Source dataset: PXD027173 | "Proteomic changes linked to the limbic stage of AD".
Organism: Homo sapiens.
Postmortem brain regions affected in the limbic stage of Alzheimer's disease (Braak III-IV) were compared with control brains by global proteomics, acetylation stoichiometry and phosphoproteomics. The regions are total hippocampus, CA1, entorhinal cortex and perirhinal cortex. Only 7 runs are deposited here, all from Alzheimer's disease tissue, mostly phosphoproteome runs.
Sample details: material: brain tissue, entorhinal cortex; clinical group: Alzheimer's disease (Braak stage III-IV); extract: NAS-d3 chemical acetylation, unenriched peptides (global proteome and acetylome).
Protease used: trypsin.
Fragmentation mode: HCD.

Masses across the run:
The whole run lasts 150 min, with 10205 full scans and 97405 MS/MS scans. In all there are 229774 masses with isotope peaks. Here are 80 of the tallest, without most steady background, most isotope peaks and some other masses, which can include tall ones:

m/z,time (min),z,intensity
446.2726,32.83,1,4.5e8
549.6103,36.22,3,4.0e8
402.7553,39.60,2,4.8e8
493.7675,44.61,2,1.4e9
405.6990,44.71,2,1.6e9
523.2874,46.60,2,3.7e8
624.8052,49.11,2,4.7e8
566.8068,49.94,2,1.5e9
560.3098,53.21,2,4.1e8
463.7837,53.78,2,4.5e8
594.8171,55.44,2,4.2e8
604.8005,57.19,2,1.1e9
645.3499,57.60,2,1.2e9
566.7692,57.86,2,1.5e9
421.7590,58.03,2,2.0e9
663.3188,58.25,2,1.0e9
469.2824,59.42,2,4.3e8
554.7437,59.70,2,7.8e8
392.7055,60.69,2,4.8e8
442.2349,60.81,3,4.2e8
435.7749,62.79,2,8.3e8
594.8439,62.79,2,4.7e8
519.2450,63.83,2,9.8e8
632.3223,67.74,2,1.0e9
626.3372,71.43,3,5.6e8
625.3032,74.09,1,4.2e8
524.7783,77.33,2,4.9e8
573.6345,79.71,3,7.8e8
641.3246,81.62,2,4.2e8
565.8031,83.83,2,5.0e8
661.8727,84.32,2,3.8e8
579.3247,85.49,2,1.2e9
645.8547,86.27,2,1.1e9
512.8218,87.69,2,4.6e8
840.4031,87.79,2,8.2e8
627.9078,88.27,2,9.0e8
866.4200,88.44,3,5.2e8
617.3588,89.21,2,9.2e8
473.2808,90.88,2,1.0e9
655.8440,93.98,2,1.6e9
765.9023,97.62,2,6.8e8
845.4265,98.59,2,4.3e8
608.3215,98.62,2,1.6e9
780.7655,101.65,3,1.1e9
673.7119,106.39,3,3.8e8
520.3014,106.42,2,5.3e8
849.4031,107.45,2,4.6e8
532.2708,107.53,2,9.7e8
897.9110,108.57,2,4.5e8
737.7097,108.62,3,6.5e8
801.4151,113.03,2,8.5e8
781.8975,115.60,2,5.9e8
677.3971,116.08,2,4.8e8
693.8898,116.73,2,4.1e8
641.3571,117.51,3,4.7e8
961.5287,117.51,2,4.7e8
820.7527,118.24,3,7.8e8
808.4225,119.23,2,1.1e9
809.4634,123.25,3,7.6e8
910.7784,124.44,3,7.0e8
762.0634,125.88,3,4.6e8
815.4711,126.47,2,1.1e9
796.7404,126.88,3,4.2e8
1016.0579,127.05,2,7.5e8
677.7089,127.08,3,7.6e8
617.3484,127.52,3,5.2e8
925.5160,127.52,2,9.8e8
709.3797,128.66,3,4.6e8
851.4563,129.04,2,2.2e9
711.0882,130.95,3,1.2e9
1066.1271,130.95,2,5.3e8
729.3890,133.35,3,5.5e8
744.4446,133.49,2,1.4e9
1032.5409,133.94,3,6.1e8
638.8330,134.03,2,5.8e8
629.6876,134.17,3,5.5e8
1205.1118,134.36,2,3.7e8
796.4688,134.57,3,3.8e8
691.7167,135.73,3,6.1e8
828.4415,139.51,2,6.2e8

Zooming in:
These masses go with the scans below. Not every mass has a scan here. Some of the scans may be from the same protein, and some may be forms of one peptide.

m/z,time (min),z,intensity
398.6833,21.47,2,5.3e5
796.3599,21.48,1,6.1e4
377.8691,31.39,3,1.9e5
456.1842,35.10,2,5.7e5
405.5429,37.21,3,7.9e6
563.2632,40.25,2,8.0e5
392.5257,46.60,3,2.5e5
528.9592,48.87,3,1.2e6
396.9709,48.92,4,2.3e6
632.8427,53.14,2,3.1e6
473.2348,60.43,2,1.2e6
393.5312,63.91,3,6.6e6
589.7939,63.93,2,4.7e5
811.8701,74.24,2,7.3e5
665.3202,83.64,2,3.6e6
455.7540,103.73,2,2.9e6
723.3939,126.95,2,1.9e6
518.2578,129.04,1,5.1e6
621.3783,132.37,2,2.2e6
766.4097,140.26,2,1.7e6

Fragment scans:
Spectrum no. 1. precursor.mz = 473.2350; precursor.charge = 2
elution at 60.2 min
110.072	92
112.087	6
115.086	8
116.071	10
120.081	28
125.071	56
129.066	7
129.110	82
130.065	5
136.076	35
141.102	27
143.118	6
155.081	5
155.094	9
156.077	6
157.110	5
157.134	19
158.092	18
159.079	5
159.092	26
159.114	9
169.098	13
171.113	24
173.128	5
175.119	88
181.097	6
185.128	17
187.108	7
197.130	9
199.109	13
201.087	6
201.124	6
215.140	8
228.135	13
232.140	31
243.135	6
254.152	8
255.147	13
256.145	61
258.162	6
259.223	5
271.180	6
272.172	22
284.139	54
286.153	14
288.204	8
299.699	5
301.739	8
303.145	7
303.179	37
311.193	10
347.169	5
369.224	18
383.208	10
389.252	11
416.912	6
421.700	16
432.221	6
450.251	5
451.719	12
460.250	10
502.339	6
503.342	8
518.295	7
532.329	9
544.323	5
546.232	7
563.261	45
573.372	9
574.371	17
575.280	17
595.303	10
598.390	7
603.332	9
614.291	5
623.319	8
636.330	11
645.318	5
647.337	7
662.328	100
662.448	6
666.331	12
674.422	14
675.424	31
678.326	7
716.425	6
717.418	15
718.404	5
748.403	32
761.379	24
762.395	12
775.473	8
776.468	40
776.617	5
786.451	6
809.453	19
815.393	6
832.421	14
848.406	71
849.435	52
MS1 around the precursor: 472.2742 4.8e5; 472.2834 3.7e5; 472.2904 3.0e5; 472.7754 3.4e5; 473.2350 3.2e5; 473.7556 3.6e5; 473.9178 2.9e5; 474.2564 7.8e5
Annotation:
* 175.119 = y1
* 303.179 = y2
* 432.221 = y3
* 563.261 = y4
* 662.328 = y5
* 848.406 = y6
* 284.139 = b2
* 383.208 = b3
* 157.110 = y1-H2O
* 158.092 = y1-NH3
* 286.153 = y2-NH3
* 546.232 = y4-NH3
* 256.145 = a2
* 112.087 = imm. R-NH3
* 159.092 = imm. W
Suggested sequence: PWVMEQR
Confidence: confident
From: Protein O-GlcNAcase (OGA, O60502)

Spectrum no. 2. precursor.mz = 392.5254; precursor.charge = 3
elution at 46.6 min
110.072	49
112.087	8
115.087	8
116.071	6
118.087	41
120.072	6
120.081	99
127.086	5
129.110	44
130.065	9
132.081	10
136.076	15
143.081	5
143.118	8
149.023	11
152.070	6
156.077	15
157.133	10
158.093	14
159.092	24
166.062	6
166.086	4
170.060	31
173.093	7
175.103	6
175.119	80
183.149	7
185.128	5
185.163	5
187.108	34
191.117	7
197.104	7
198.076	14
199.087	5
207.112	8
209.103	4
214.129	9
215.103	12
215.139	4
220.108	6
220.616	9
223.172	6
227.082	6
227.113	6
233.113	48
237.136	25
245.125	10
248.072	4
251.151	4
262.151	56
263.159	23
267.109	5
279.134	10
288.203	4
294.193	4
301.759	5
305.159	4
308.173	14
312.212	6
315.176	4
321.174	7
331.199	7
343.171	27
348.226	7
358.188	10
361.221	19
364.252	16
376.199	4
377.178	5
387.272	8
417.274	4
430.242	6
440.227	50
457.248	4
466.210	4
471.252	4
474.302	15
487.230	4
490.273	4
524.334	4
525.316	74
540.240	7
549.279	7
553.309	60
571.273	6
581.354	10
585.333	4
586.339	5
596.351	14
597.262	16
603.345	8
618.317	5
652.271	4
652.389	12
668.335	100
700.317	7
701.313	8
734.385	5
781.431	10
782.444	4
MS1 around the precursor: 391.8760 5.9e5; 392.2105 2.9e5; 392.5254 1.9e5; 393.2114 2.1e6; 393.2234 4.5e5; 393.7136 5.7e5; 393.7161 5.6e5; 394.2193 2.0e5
Annotation:
* 175.119 = y1
* 288.203 = y2
* 387.272 = y3
* 524.334 = y4
* 581.354 = y5
* 652.389 = y6
* 781.431 = y7
* 158.093 = y1-NH3
* 207.112 = a2
* 110.072 = imm. H
* 112.087 = imm. R-NH3
* 120.081 = imm. F
Suggested sequence: FSC[+57.0215]EAGHVLR
Confidence: probable
From: CUB and sushi domain-containing protein 2 (CSMD2, Q7Z408)
Probable co-eluting peptide: GREPIDV/2 at m/z 393.21, with y1 118.087, b2 214.129, y2 233.113, b3 343.171, b4 440.227, b5 553.309, b6 668.335

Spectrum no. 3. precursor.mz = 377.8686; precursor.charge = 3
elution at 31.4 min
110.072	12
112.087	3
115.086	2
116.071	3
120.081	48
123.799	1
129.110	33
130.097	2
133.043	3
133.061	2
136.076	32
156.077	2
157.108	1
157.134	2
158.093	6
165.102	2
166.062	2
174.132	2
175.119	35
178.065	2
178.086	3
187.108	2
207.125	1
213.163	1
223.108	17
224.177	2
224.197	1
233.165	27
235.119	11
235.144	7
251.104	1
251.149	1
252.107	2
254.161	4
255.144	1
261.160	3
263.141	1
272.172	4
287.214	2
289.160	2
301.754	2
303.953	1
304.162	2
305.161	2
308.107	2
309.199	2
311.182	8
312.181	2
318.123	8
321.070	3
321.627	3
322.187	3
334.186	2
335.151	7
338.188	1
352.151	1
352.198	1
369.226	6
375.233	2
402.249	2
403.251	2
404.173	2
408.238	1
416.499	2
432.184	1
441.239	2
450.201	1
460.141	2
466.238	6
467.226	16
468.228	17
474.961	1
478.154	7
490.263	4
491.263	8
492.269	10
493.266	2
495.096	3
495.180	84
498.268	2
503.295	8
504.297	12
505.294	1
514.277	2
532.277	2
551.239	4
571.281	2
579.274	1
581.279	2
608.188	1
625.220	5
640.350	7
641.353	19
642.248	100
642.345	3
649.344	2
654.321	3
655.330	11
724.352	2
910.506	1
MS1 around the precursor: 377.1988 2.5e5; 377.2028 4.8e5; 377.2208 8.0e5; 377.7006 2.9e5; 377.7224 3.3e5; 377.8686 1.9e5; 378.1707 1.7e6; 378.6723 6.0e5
Annotation:
* 175.119 = y1
* 272.172 = y2
* 369.226 = y3
* 498.268 = y4
* 724.352 = y6
* 254.161 = b2
* 311.182 = b3
* 408.238 = b4
* 505.294 = b5
* 157.108 = y1-H2O
* 158.093 = y1-NH3
* 255.144 = y2-NH3
* 352.198 = y3-NH3
* 112.087 = imm. R-NH3
Suggested sequence: RPGPPEEPPR
Confidence: probable
From: Microtubule cross-linking factor 3 (MTCL3, Q5TF21)

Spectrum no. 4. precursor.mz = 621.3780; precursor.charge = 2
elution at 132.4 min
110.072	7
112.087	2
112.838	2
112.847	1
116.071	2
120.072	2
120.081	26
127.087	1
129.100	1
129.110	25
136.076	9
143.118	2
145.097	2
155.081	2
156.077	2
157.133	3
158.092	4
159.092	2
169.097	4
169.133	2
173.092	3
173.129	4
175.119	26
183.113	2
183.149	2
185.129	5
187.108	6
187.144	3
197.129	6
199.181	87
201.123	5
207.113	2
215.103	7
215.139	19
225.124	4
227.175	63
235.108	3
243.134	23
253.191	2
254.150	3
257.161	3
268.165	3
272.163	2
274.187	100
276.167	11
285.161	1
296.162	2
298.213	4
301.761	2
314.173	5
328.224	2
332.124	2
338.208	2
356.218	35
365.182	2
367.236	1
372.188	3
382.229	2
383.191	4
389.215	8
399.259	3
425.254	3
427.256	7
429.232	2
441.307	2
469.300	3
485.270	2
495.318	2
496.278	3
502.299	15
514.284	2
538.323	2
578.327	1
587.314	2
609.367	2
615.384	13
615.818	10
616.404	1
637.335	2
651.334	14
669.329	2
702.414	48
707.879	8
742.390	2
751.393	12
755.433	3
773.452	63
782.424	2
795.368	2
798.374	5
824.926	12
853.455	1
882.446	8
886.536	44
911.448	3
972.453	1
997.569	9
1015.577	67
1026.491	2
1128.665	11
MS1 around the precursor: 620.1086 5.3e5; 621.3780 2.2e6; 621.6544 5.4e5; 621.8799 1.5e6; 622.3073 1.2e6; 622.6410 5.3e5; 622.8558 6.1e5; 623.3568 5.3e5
Annotation:
* 175.119 = y1
* 274.187 = y2
* 389.215 = y3
* 502.299 = y4
* 615.384 = y5
* 702.414 = y6
* 773.452 = y7
* 886.536 = y8
* 1015.577 = y9
* 1128.665 = y10
* 227.175 = b2
* 356.218 = b3
* 469.300 = b4
* 158.092 = y1-NH3
* 257.161 = y2-NH3
* 372.188 = y3-NH3
* 485.270 = y4-NH3
* 997.569 = y9-H2O
* 338.208 = b3-H2O
* 609.367 = b6-H2O
* 199.181 = a2
* 328.224 = a3
* 441.307 = a4
* 157.133 = int. LA-CO
* 173.129 = int. SI-CO
* 183.113 = int. SI-H2O
* 185.129 = int. LA
* 187.108 = int. DV-CO
* 201.123 = int. SI
* 215.103 = int. DV
* 215.139 = int. LE-CO
* 225.124 = int. LE-H2O
* 243.134 = int. LE
* 296.162 = int. ELA-H2O
* 314.173 = int. ELA
* 427.256 = int. LELA
* 429.232 = int. SILD
* 112.087 = imm. R-NH3
Suggested sequence: ILELASILDVR
Confidence: confident
From: Protein SCAI (SCAI, Q8N9R8)

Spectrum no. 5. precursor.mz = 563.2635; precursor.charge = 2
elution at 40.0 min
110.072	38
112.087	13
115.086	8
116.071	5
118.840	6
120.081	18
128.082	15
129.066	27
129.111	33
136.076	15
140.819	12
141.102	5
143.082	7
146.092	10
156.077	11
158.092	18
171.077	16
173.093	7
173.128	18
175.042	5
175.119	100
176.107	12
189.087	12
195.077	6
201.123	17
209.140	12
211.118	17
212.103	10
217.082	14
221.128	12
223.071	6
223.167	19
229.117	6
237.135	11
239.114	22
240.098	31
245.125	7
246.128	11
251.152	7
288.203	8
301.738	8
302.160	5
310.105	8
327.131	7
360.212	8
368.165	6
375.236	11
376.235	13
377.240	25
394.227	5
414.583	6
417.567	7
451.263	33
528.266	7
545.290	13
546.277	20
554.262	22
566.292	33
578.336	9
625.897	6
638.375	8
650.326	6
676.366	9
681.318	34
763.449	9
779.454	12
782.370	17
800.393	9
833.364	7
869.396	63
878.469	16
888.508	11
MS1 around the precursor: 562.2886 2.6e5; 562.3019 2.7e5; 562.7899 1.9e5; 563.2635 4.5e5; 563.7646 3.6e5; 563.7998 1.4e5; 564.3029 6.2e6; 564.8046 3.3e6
Annotation:
* 175.119 = y1
* 288.203 = y2
* 451.263 = y3
* 566.292 = y4
* 681.318 = y5
* 782.370 = y6
* 869.396 = y7
* 158.092 = y1-NH3
* 239.114 = b2-H2O
* 240.098 = b2-NH3
* 327.131 = b3-NH3
* 554.262 = precursor-H2O++
* 112.087 = imm. R-NH3
* 136.076 = imm. Y
Suggested sequence: QQSTN[+0.9840]DYIR
Confidence: confident
From: CKLF-like MARVEL transmembrane domain-containing protein 4 (CMTM4, Q8IZR5)

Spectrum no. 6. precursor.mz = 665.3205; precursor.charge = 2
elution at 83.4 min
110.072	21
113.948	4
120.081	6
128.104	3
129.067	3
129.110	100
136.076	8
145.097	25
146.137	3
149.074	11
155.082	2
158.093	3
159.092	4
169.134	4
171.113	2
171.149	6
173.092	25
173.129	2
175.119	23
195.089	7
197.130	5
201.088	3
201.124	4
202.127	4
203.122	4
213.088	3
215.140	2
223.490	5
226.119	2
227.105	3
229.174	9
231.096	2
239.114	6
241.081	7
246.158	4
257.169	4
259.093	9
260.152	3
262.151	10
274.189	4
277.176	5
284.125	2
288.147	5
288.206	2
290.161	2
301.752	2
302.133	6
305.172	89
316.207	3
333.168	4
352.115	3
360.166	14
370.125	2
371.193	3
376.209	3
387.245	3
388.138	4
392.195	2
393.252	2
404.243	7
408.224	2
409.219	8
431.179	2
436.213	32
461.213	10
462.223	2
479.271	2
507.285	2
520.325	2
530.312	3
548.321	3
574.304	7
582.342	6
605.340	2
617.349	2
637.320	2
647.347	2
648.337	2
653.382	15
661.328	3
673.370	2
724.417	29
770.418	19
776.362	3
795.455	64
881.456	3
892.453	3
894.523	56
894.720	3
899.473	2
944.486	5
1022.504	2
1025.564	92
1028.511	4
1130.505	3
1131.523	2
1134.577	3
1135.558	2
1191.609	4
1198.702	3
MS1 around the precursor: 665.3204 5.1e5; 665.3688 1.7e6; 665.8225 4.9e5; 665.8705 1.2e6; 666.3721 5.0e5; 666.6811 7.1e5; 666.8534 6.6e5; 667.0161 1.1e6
Annotation:
* 360.166 = y3
* 461.213 = y4
* 574.304 = y5
* 673.370 = y6
* 770.418 = y7
* 899.473 = y8
* 1028.511 = y9
* 173.092 = b2
* 302.133 = b3
* 431.179 = b4
* 881.456 = y8-H2O
* 155.082 = b2-H2O
* 284.125 = b3-H2O
* 145.097 = a2
* 110.072 = imm. H
* 120.081 = imm. F
Suggested sequence: TAEEEPVITHGF
Confidence: confident
From: 1-phosphatidylinositol 4,5-bisphosphate phosphodiesterase beta-1 (PLCB1, Q9NQ66)

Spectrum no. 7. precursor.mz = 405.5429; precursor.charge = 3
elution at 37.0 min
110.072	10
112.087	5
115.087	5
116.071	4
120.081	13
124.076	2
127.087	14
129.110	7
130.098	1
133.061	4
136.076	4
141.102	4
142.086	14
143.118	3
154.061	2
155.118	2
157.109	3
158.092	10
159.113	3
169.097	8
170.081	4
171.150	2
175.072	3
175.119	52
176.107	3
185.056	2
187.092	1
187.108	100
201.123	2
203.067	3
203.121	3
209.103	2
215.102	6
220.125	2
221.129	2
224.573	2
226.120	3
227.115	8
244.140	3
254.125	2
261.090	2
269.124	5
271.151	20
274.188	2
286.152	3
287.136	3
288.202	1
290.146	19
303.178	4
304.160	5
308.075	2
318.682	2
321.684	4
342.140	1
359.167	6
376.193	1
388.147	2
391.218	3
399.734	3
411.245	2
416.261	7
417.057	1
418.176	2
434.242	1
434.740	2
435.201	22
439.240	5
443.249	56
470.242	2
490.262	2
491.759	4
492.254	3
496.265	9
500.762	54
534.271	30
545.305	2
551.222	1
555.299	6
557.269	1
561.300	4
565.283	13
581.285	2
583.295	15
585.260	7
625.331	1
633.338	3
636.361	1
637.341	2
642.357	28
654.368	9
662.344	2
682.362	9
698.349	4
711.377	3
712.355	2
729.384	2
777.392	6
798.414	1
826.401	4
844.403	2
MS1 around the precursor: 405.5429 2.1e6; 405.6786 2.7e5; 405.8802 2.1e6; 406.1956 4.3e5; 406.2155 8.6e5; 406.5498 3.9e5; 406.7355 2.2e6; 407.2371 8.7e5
Annotation:
* 175.119 = y1
* 303.178 = y2
* 416.261 = y3
* 545.305 = y4
* 642.357 = y5
* 321.684 = y5++
* 399.734 = y6++
* 443.249 = y7++
* 500.762 = y8++
* 215.102 = b2
* 287.136 = b5++
* 157.109 = y1-H2O
* 158.092 = y1-NH3
* 286.152 = y2-NH3
* 625.331 = y5-NH3
* 391.218 = y6-NH3++
* 434.242 = y7-H2O++
* 434.740 = y7-NH3++
* 491.759 = y8-H2O++
* 492.254 = y8-NH3++
* 187.108 = a2
* 175.072 = int. DS-CO
* 185.056 = int. DS-H2O
* 203.067 = int. DS
* 244.140 = int. SR
* 359.167 = int. DSR
* 112.087 = imm. R-NH3
Suggested sequence: DVDSRPEIQR
Confidence: confident
From: CKLF-like MARVEL transmembrane domain-containing protein 4 (CMTM4, Q8IZR5)

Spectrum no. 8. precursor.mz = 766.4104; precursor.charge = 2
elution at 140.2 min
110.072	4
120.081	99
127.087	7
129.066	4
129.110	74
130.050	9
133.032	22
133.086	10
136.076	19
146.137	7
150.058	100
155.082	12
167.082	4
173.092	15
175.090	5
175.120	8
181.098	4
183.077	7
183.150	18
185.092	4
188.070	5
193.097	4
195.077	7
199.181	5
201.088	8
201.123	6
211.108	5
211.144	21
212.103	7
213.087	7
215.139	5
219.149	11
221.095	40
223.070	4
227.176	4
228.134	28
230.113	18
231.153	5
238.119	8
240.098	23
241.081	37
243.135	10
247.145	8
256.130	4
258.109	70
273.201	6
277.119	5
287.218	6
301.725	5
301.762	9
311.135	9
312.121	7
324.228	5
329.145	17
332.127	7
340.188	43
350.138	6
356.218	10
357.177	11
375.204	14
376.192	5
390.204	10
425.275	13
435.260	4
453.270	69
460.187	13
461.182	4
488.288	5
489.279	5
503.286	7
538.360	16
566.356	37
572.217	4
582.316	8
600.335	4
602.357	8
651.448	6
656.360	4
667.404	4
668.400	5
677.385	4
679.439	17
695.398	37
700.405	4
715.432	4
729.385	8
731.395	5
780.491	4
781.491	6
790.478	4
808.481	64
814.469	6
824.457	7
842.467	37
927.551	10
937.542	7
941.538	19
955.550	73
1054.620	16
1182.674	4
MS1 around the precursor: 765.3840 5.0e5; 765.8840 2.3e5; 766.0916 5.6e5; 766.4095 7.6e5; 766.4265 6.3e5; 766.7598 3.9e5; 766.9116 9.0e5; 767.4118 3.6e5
Annotation:
* 150.058 = y1
* 221.095 = y2
* 350.138 = y3
* 211.144 = b2
* 324.228 = b3
* 453.270 = b4
* 566.356 = b5
* 679.439 = b6
* 808.481 = b7
* 955.550 = b8
* 1054.620 = b9
* 1182.674 = b10
* 332.127 = y3-H2O
* 460.187 = y4-H2O
* 435.260 = b4-H2O
* 790.478 = b7-H2O
* 937.542 = b8-H2O
* 183.150 = a2
* 425.275 = a4
* 538.360 = a5
* 651.448 = a6
* 780.491 = a7
* 927.551 = a8
* 173.092 = int. EA-CO
* 183.077 = int. EA-H2O
* 199.181 = int. IL-CO
* 201.088 = int. EA
* 215.139 = int. LE-CO
* 219.149 = int. FV-CO
* 227.176 = int. IL
* 228.134 = int. VQ
* 230.113 = int. QE-CO
* 240.098 = int. QE-H2O
* 243.135 = int. LE
* 247.145 = int. FV
* 258.109 = int. QE
* 277.119 = int. EF
* 311.135 = int. QEA-H2O
* 329.145 = int. QEA
* 340.188 = int. PLE
* 356.218 = int. LEI
* 357.177 = int. VQE
* 375.204 = int. FVQ
* 390.204 = int. LEF
* 503.286 = int. ILEF
* 695.398 = int. PLEILE
* 120.081 = imm. F
Suggested sequence: LPLEILEFVQEAM
Confidence: confident
From: 1-phosphatidylinositol 4,5-bisphosphate phosphodiesterase beta-1 (PLCB1, Q9NQ66)

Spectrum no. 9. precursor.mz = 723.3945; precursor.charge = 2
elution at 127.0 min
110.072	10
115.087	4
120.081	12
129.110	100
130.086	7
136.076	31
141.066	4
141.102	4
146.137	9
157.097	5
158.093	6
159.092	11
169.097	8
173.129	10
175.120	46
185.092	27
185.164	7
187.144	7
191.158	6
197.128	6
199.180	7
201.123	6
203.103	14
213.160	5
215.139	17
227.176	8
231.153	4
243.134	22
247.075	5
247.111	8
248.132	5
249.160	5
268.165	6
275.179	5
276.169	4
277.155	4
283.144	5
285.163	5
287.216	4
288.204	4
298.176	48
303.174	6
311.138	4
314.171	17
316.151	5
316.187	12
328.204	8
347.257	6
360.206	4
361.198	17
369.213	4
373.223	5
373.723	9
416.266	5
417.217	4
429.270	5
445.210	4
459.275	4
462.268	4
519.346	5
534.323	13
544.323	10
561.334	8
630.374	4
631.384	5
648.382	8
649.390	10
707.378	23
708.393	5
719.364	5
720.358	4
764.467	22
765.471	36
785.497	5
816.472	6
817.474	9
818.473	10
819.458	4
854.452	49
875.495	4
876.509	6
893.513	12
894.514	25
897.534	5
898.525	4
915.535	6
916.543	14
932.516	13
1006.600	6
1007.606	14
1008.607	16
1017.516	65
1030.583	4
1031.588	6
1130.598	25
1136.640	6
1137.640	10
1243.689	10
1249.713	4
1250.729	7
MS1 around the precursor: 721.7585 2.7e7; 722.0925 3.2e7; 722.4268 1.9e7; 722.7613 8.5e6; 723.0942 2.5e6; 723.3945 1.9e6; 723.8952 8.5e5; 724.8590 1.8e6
Annotation:
* 175.120 = y1
* 288.204 = y2
* 416.266 = y3
* 544.323 = y4
* 707.378 = y5
* 854.452 = y6
* 1017.516 = y7
* 1130.598 = y8
* 1243.689 = y9
* 203.103 = b2
* 316.187 = b3
* 429.270 = b4
* 158.093 = y1-NH3
* 185.092 = b2-H2O
* 298.176 = b3-H2O
* 120.081 = imm. F
* 136.076 = imm. Y
Suggested sequence: TTLLYFYQQLR
Confidence: confident
From: Protein-tyrosine kinase 2-beta (PTK2B, Q14289)

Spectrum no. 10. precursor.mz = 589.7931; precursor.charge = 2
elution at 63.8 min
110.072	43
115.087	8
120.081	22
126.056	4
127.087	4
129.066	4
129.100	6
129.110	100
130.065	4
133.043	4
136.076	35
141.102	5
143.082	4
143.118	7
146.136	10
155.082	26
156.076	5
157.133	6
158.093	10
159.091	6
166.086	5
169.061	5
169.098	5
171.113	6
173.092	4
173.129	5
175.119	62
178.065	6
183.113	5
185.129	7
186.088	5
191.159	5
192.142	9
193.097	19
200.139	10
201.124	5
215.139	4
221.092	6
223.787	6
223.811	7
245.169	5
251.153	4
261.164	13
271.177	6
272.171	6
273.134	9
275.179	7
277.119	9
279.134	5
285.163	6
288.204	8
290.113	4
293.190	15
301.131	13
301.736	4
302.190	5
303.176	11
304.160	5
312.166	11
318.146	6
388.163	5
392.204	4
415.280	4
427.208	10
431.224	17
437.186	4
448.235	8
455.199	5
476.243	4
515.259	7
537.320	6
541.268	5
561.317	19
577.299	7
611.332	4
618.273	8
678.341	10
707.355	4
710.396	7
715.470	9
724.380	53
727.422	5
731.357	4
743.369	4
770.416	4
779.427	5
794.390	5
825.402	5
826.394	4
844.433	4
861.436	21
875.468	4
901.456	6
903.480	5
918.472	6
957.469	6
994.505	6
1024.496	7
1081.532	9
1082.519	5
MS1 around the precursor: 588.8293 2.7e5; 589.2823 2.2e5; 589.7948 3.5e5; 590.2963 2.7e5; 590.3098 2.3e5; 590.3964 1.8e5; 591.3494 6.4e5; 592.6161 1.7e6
Annotation:
* 175.119 = y1
* 288.204 = y2
* 448.235 = y3
* 561.317 = y4
* 724.380 = y5
* 861.436 = y6
* 431.224 = y6++
* 1024.496 = y7
* 1081.532 = y8
* 541.268 = y8++
* 155.082 = b2
* 318.146 = b3
* 455.199 = b4
* 618.273 = b5
* 731.357 = b6
* 158.093 = y1-NH3
* 271.177 = y2-NH3
* 707.355 = y5-NH3
* 437.186 = b4-H2O
* 127.087 = a2
* 427.208 = a4
* 110.072 = imm. H
* 133.043 = imm. C(cam)
* 136.076 = imm. Y
Suggested sequence: PGYHYIC[+57.0215]LR
Confidence: confident
From: 1-phosphatidylinositol 4,5-bisphosphate phosphodiesterase beta-1 (PLCB1, Q9NQ66)

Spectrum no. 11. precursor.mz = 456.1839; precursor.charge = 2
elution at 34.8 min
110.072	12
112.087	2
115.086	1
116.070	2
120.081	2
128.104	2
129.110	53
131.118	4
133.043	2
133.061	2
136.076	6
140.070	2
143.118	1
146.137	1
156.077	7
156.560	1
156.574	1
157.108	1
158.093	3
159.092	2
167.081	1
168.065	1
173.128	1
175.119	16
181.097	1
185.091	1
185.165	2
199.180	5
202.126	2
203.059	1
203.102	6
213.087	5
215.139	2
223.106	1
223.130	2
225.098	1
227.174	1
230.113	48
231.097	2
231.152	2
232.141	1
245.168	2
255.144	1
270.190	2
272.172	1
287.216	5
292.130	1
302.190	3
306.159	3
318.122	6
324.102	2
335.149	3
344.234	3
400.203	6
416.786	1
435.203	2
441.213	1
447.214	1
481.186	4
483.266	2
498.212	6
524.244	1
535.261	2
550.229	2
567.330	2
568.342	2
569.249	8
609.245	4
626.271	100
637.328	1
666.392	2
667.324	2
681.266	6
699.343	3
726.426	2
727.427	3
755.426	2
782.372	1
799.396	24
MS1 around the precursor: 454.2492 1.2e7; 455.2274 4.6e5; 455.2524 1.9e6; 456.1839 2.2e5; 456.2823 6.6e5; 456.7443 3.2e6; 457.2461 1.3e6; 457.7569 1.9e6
Annotation:
* 175.119 = y1
* 306.159 = y2
* 435.203 = y3
* 550.229 = y4
* 681.266 = y5
* 231.097 = b2
* 157.108 = y1-H2O
* 158.093 = y1-NH3
* 213.087 = b2-H2O
* 203.102 = a2
* 112.087 = imm. R-NH3
Suggested sequence: TEMDEMR
Confidence: probable
From: Microtubule cross-linking factor 3 (MTCL3, Q5TF21)

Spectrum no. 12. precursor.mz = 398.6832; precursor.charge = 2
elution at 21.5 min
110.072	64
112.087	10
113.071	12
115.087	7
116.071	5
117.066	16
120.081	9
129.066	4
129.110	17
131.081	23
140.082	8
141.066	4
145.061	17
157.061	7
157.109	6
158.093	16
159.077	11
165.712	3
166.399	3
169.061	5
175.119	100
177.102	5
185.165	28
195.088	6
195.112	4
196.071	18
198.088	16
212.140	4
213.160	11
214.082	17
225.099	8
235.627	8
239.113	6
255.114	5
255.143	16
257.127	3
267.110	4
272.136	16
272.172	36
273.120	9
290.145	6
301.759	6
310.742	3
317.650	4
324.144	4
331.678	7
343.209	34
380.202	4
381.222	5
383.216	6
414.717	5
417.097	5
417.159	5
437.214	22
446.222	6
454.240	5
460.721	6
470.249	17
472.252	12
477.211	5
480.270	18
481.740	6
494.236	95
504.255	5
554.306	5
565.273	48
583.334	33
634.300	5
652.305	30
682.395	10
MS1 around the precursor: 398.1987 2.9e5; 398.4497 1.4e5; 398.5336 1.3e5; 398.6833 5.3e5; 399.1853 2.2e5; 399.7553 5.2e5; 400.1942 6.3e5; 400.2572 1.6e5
Annotation:
* 175.119 = y1
* 290.145 = y2
* 437.214 = y3
* 494.236 = y4
* 565.273 = y5
* 652.305 = y6
* 145.061 = b2
* 157.109 = y1-H2O
* 158.093 = y1-NH3
* 272.136 = y2-H2O
* 273.120 = y2-NH3
* 477.211 = y4-NH3
* 634.300 = y6-H2O
* 317.650 = y6-H2O++
* 214.082 = b3-H2O
* 117.066 = a2
* 129.066 = int. AG
* 131.081 = int. SA-CO
* 141.066 = int. SA-H2O
* 159.077 = int. SA
* 112.087 = imm. R-NH3
* 120.081 = imm. F
Suggested sequence: GSSAGFDR
Confidence: probable
From: Proteasome subunit alpha type-6 (PSMA6, P60900)

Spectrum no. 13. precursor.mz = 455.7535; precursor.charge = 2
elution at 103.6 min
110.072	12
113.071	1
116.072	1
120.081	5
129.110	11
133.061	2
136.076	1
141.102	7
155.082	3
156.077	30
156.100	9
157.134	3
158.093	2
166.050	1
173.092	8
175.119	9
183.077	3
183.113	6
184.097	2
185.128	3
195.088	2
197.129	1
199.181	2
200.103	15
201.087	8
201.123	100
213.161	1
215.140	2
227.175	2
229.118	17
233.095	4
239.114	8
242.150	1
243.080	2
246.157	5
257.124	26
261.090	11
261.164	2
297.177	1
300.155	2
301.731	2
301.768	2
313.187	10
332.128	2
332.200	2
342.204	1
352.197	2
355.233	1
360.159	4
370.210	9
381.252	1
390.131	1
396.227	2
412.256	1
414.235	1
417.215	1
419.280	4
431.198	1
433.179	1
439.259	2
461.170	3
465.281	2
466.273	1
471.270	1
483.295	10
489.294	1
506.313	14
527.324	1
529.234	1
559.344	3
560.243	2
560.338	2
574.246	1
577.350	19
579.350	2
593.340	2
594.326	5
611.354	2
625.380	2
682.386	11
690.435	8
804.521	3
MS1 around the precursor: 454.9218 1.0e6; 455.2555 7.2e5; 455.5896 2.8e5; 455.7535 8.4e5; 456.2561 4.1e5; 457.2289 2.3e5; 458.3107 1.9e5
Annotation:
* 156.077 = y1
* 257.124 = y2
* 370.210 = y3
* 483.295 = y4
* 242.150 = y4++
* 611.354 = y5
* 682.386 = y6
* 229.118 = b2
* 300.155 = b3
* 239.114 = y2-H2O
* 352.197 = y3-H2O
* 465.281 = y4-H2O
* 593.340 = y5-H2O
* 594.326 = y5-NH3
* 297.177 = y5-H2O++
* 201.123 = a2
* 157.134 = int. IA-CO
* 185.128 = int. IA
* 197.129 = int. LT-H2O
* 199.181 = int. LL-CO
* 200.103 = int. AQ
* 215.140 = int. LT
* 227.175 = int. LL
* 313.187 = int. IAQ
* 355.233 = int. QLL
* 110.072 = imm. H
Suggested sequence: DIAQLLTH
Confidence: confident
From: Protein SCAI (SCAI, Q8N9R8)

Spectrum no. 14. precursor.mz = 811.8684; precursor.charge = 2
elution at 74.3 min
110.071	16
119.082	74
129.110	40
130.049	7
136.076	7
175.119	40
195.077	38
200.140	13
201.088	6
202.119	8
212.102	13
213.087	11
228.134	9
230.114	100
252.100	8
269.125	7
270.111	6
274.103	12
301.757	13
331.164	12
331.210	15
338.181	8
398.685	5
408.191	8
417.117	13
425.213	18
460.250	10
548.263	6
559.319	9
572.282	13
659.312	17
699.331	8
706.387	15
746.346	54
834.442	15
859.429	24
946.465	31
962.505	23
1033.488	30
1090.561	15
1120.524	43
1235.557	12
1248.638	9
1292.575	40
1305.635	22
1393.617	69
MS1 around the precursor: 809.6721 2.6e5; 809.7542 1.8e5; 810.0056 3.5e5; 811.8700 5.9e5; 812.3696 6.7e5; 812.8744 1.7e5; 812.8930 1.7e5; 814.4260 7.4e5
Annotation:
* 175.119 = y1
* 338.181 = y2
* 425.213 = y3
* 572.282 = y4
* 659.312 = y5
* 746.346 = y6
* 859.429 = y7
* 946.465 = y8
* 1033.488 = y9
* 1120.524 = y10
* 1235.557 = y11
* 1292.575 = y12
* 1393.617 = y13
* 230.114 = b2
* 331.164 = b3
* 408.191 = y3-NH3
* 212.102 = b2-H2O
* 213.087 = b2-NH3
* 202.119 = a2
* 274.103 = int. TGD
* 136.076 = imm. Y
Suggested sequence: TQTGDSSSISSFSYR
Confidence: confident
From: GRIP1-associated protein 1 (GRIPAP1, Q4V328)

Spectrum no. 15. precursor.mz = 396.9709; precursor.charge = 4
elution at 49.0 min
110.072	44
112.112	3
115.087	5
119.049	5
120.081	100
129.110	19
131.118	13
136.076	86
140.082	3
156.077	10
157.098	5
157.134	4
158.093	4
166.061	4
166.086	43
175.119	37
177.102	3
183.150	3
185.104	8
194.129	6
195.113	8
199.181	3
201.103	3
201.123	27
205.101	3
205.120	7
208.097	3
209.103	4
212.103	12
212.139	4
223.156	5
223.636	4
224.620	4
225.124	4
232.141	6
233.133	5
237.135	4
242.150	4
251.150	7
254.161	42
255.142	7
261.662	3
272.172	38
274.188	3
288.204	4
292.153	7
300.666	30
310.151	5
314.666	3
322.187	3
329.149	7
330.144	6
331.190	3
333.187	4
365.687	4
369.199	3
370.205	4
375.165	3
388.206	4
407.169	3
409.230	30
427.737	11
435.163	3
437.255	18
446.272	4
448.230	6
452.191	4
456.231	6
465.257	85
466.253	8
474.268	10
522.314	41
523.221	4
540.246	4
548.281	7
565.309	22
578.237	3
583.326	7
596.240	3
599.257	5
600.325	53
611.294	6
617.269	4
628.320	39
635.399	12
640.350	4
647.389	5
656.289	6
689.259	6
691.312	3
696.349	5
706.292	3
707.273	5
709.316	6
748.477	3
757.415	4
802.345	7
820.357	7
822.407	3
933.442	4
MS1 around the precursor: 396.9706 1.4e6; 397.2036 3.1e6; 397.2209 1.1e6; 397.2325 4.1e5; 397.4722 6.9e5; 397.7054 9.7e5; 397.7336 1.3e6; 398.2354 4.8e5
Annotation:
* 175.119 = y1
* 272.172 = y2
* 409.230 = y3
* 205.120 = y3++
* 522.314 = y4
* 261.662 = y4++
* 635.399 = y5
* 748.477 = y6
* 242.150 = b2
* 158.093 = y1-NH3
* 254.161 = y2-H2O
* 225.124 = b2-NH3
* 820.357 = b8-NH3
* 933.442 = b9-NH3
* 452.191 = int. QGEH
* 110.072 = imm. H
Suggested sequence: LQGEHQGSLIIHPR
Confidence: confident
From: Protein-tyrosine kinase 2-beta (PTK2B, Q14289)

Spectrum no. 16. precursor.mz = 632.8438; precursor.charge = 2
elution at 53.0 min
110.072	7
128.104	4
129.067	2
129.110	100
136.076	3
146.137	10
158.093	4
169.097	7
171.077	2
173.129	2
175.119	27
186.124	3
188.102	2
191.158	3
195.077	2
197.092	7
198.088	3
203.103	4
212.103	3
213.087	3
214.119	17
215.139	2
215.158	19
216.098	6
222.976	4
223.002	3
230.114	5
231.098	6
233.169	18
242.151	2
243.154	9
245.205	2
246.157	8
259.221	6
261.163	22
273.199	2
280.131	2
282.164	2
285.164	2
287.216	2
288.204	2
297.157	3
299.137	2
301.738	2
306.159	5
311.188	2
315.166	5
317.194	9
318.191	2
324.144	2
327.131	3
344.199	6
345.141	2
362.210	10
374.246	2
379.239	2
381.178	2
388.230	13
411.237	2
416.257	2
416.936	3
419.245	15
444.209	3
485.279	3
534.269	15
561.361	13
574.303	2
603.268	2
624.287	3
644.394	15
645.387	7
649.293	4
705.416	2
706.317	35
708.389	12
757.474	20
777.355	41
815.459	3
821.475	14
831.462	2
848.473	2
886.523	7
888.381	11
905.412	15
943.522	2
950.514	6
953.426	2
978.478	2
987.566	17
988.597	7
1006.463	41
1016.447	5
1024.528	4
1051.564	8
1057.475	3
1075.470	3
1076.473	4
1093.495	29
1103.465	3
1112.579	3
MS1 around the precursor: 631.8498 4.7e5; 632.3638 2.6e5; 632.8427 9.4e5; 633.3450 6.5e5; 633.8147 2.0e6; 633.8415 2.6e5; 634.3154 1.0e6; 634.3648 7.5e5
Annotation: -
Suggested sequence: no confident match

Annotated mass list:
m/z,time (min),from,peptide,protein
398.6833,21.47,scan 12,GSSAGFDR,PSMA6
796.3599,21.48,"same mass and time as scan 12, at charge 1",GSSAGFDR,PSMA6
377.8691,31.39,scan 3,RPGPPEEPPR,MTCL3
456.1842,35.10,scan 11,TEMDEMR,MTCL3
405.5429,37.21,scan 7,DVDSRPEIQR,CMTM4
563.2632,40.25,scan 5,QQSTN[+0.9840]DYIR,CMTM4
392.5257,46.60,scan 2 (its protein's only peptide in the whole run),FSC[+57.0215]EAGHVLR,CSMD2 (rests on one peptide)
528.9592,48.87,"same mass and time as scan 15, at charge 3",LQGEHQGSLIIHPR,PTK2B
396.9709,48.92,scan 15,LQGEHQGSLIIHPR,PTK2B
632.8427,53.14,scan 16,not assigned,-
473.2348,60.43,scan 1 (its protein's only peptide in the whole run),PWVMEQR,OGA (rests on one peptide)
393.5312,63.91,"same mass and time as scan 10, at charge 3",PGYHYIC[+57.0215]LR,PLCB1
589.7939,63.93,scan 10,PGYHYIC[+57.0215]LR,PLCB1
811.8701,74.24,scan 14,TQTGDSSSISSFSYR,GRIPAP1
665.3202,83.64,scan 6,TAEEEPVITHGF,PLCB1
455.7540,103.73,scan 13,DIAQLLTH,SCAI
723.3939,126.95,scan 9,TTLLYFYQQLR,PTK2B
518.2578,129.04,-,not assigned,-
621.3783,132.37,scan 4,ILELASILDVR,SCAI
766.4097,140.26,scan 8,LPLEILEFVQEAM,PLCB1

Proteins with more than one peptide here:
- Scans 3 and 11: 2 peptides of Microtubule cross-linking factor 3 (MTCL3, Q5TF21). These scans cover residues 139-148 and 375-381 of its 947 residues.
- Scans 4 and 13: 2 peptides of Protein SCAI (SCAI, Q8N9R8). These scans cover residues 513-520 and 585-595 of its 606 residues.
- Scans 5 and 7: 2 peptides of CKLF-like MARVEL transmembrane domain-containing protein 4 (CMTM4, Q8IZR5). These scans cover residues 181-189 and 196-205 of its 234 residues.
- Scans 6, 8 and 10: 3 peptides of 1-phosphatidylinositol 4,5-bisphosphate phosphodiesterase beta-1 (PLCB1, Q9NQ66). These scans cover residues 369-380, 769-777 and 1157-1169 of its 1216 residues.
- Scans 9 and 15: 2 peptides of Protein-tyrosine kinase 2-beta (PTK2B, Q14289). These scans cover residues 149-159 and 354-367 of its 1009 residues.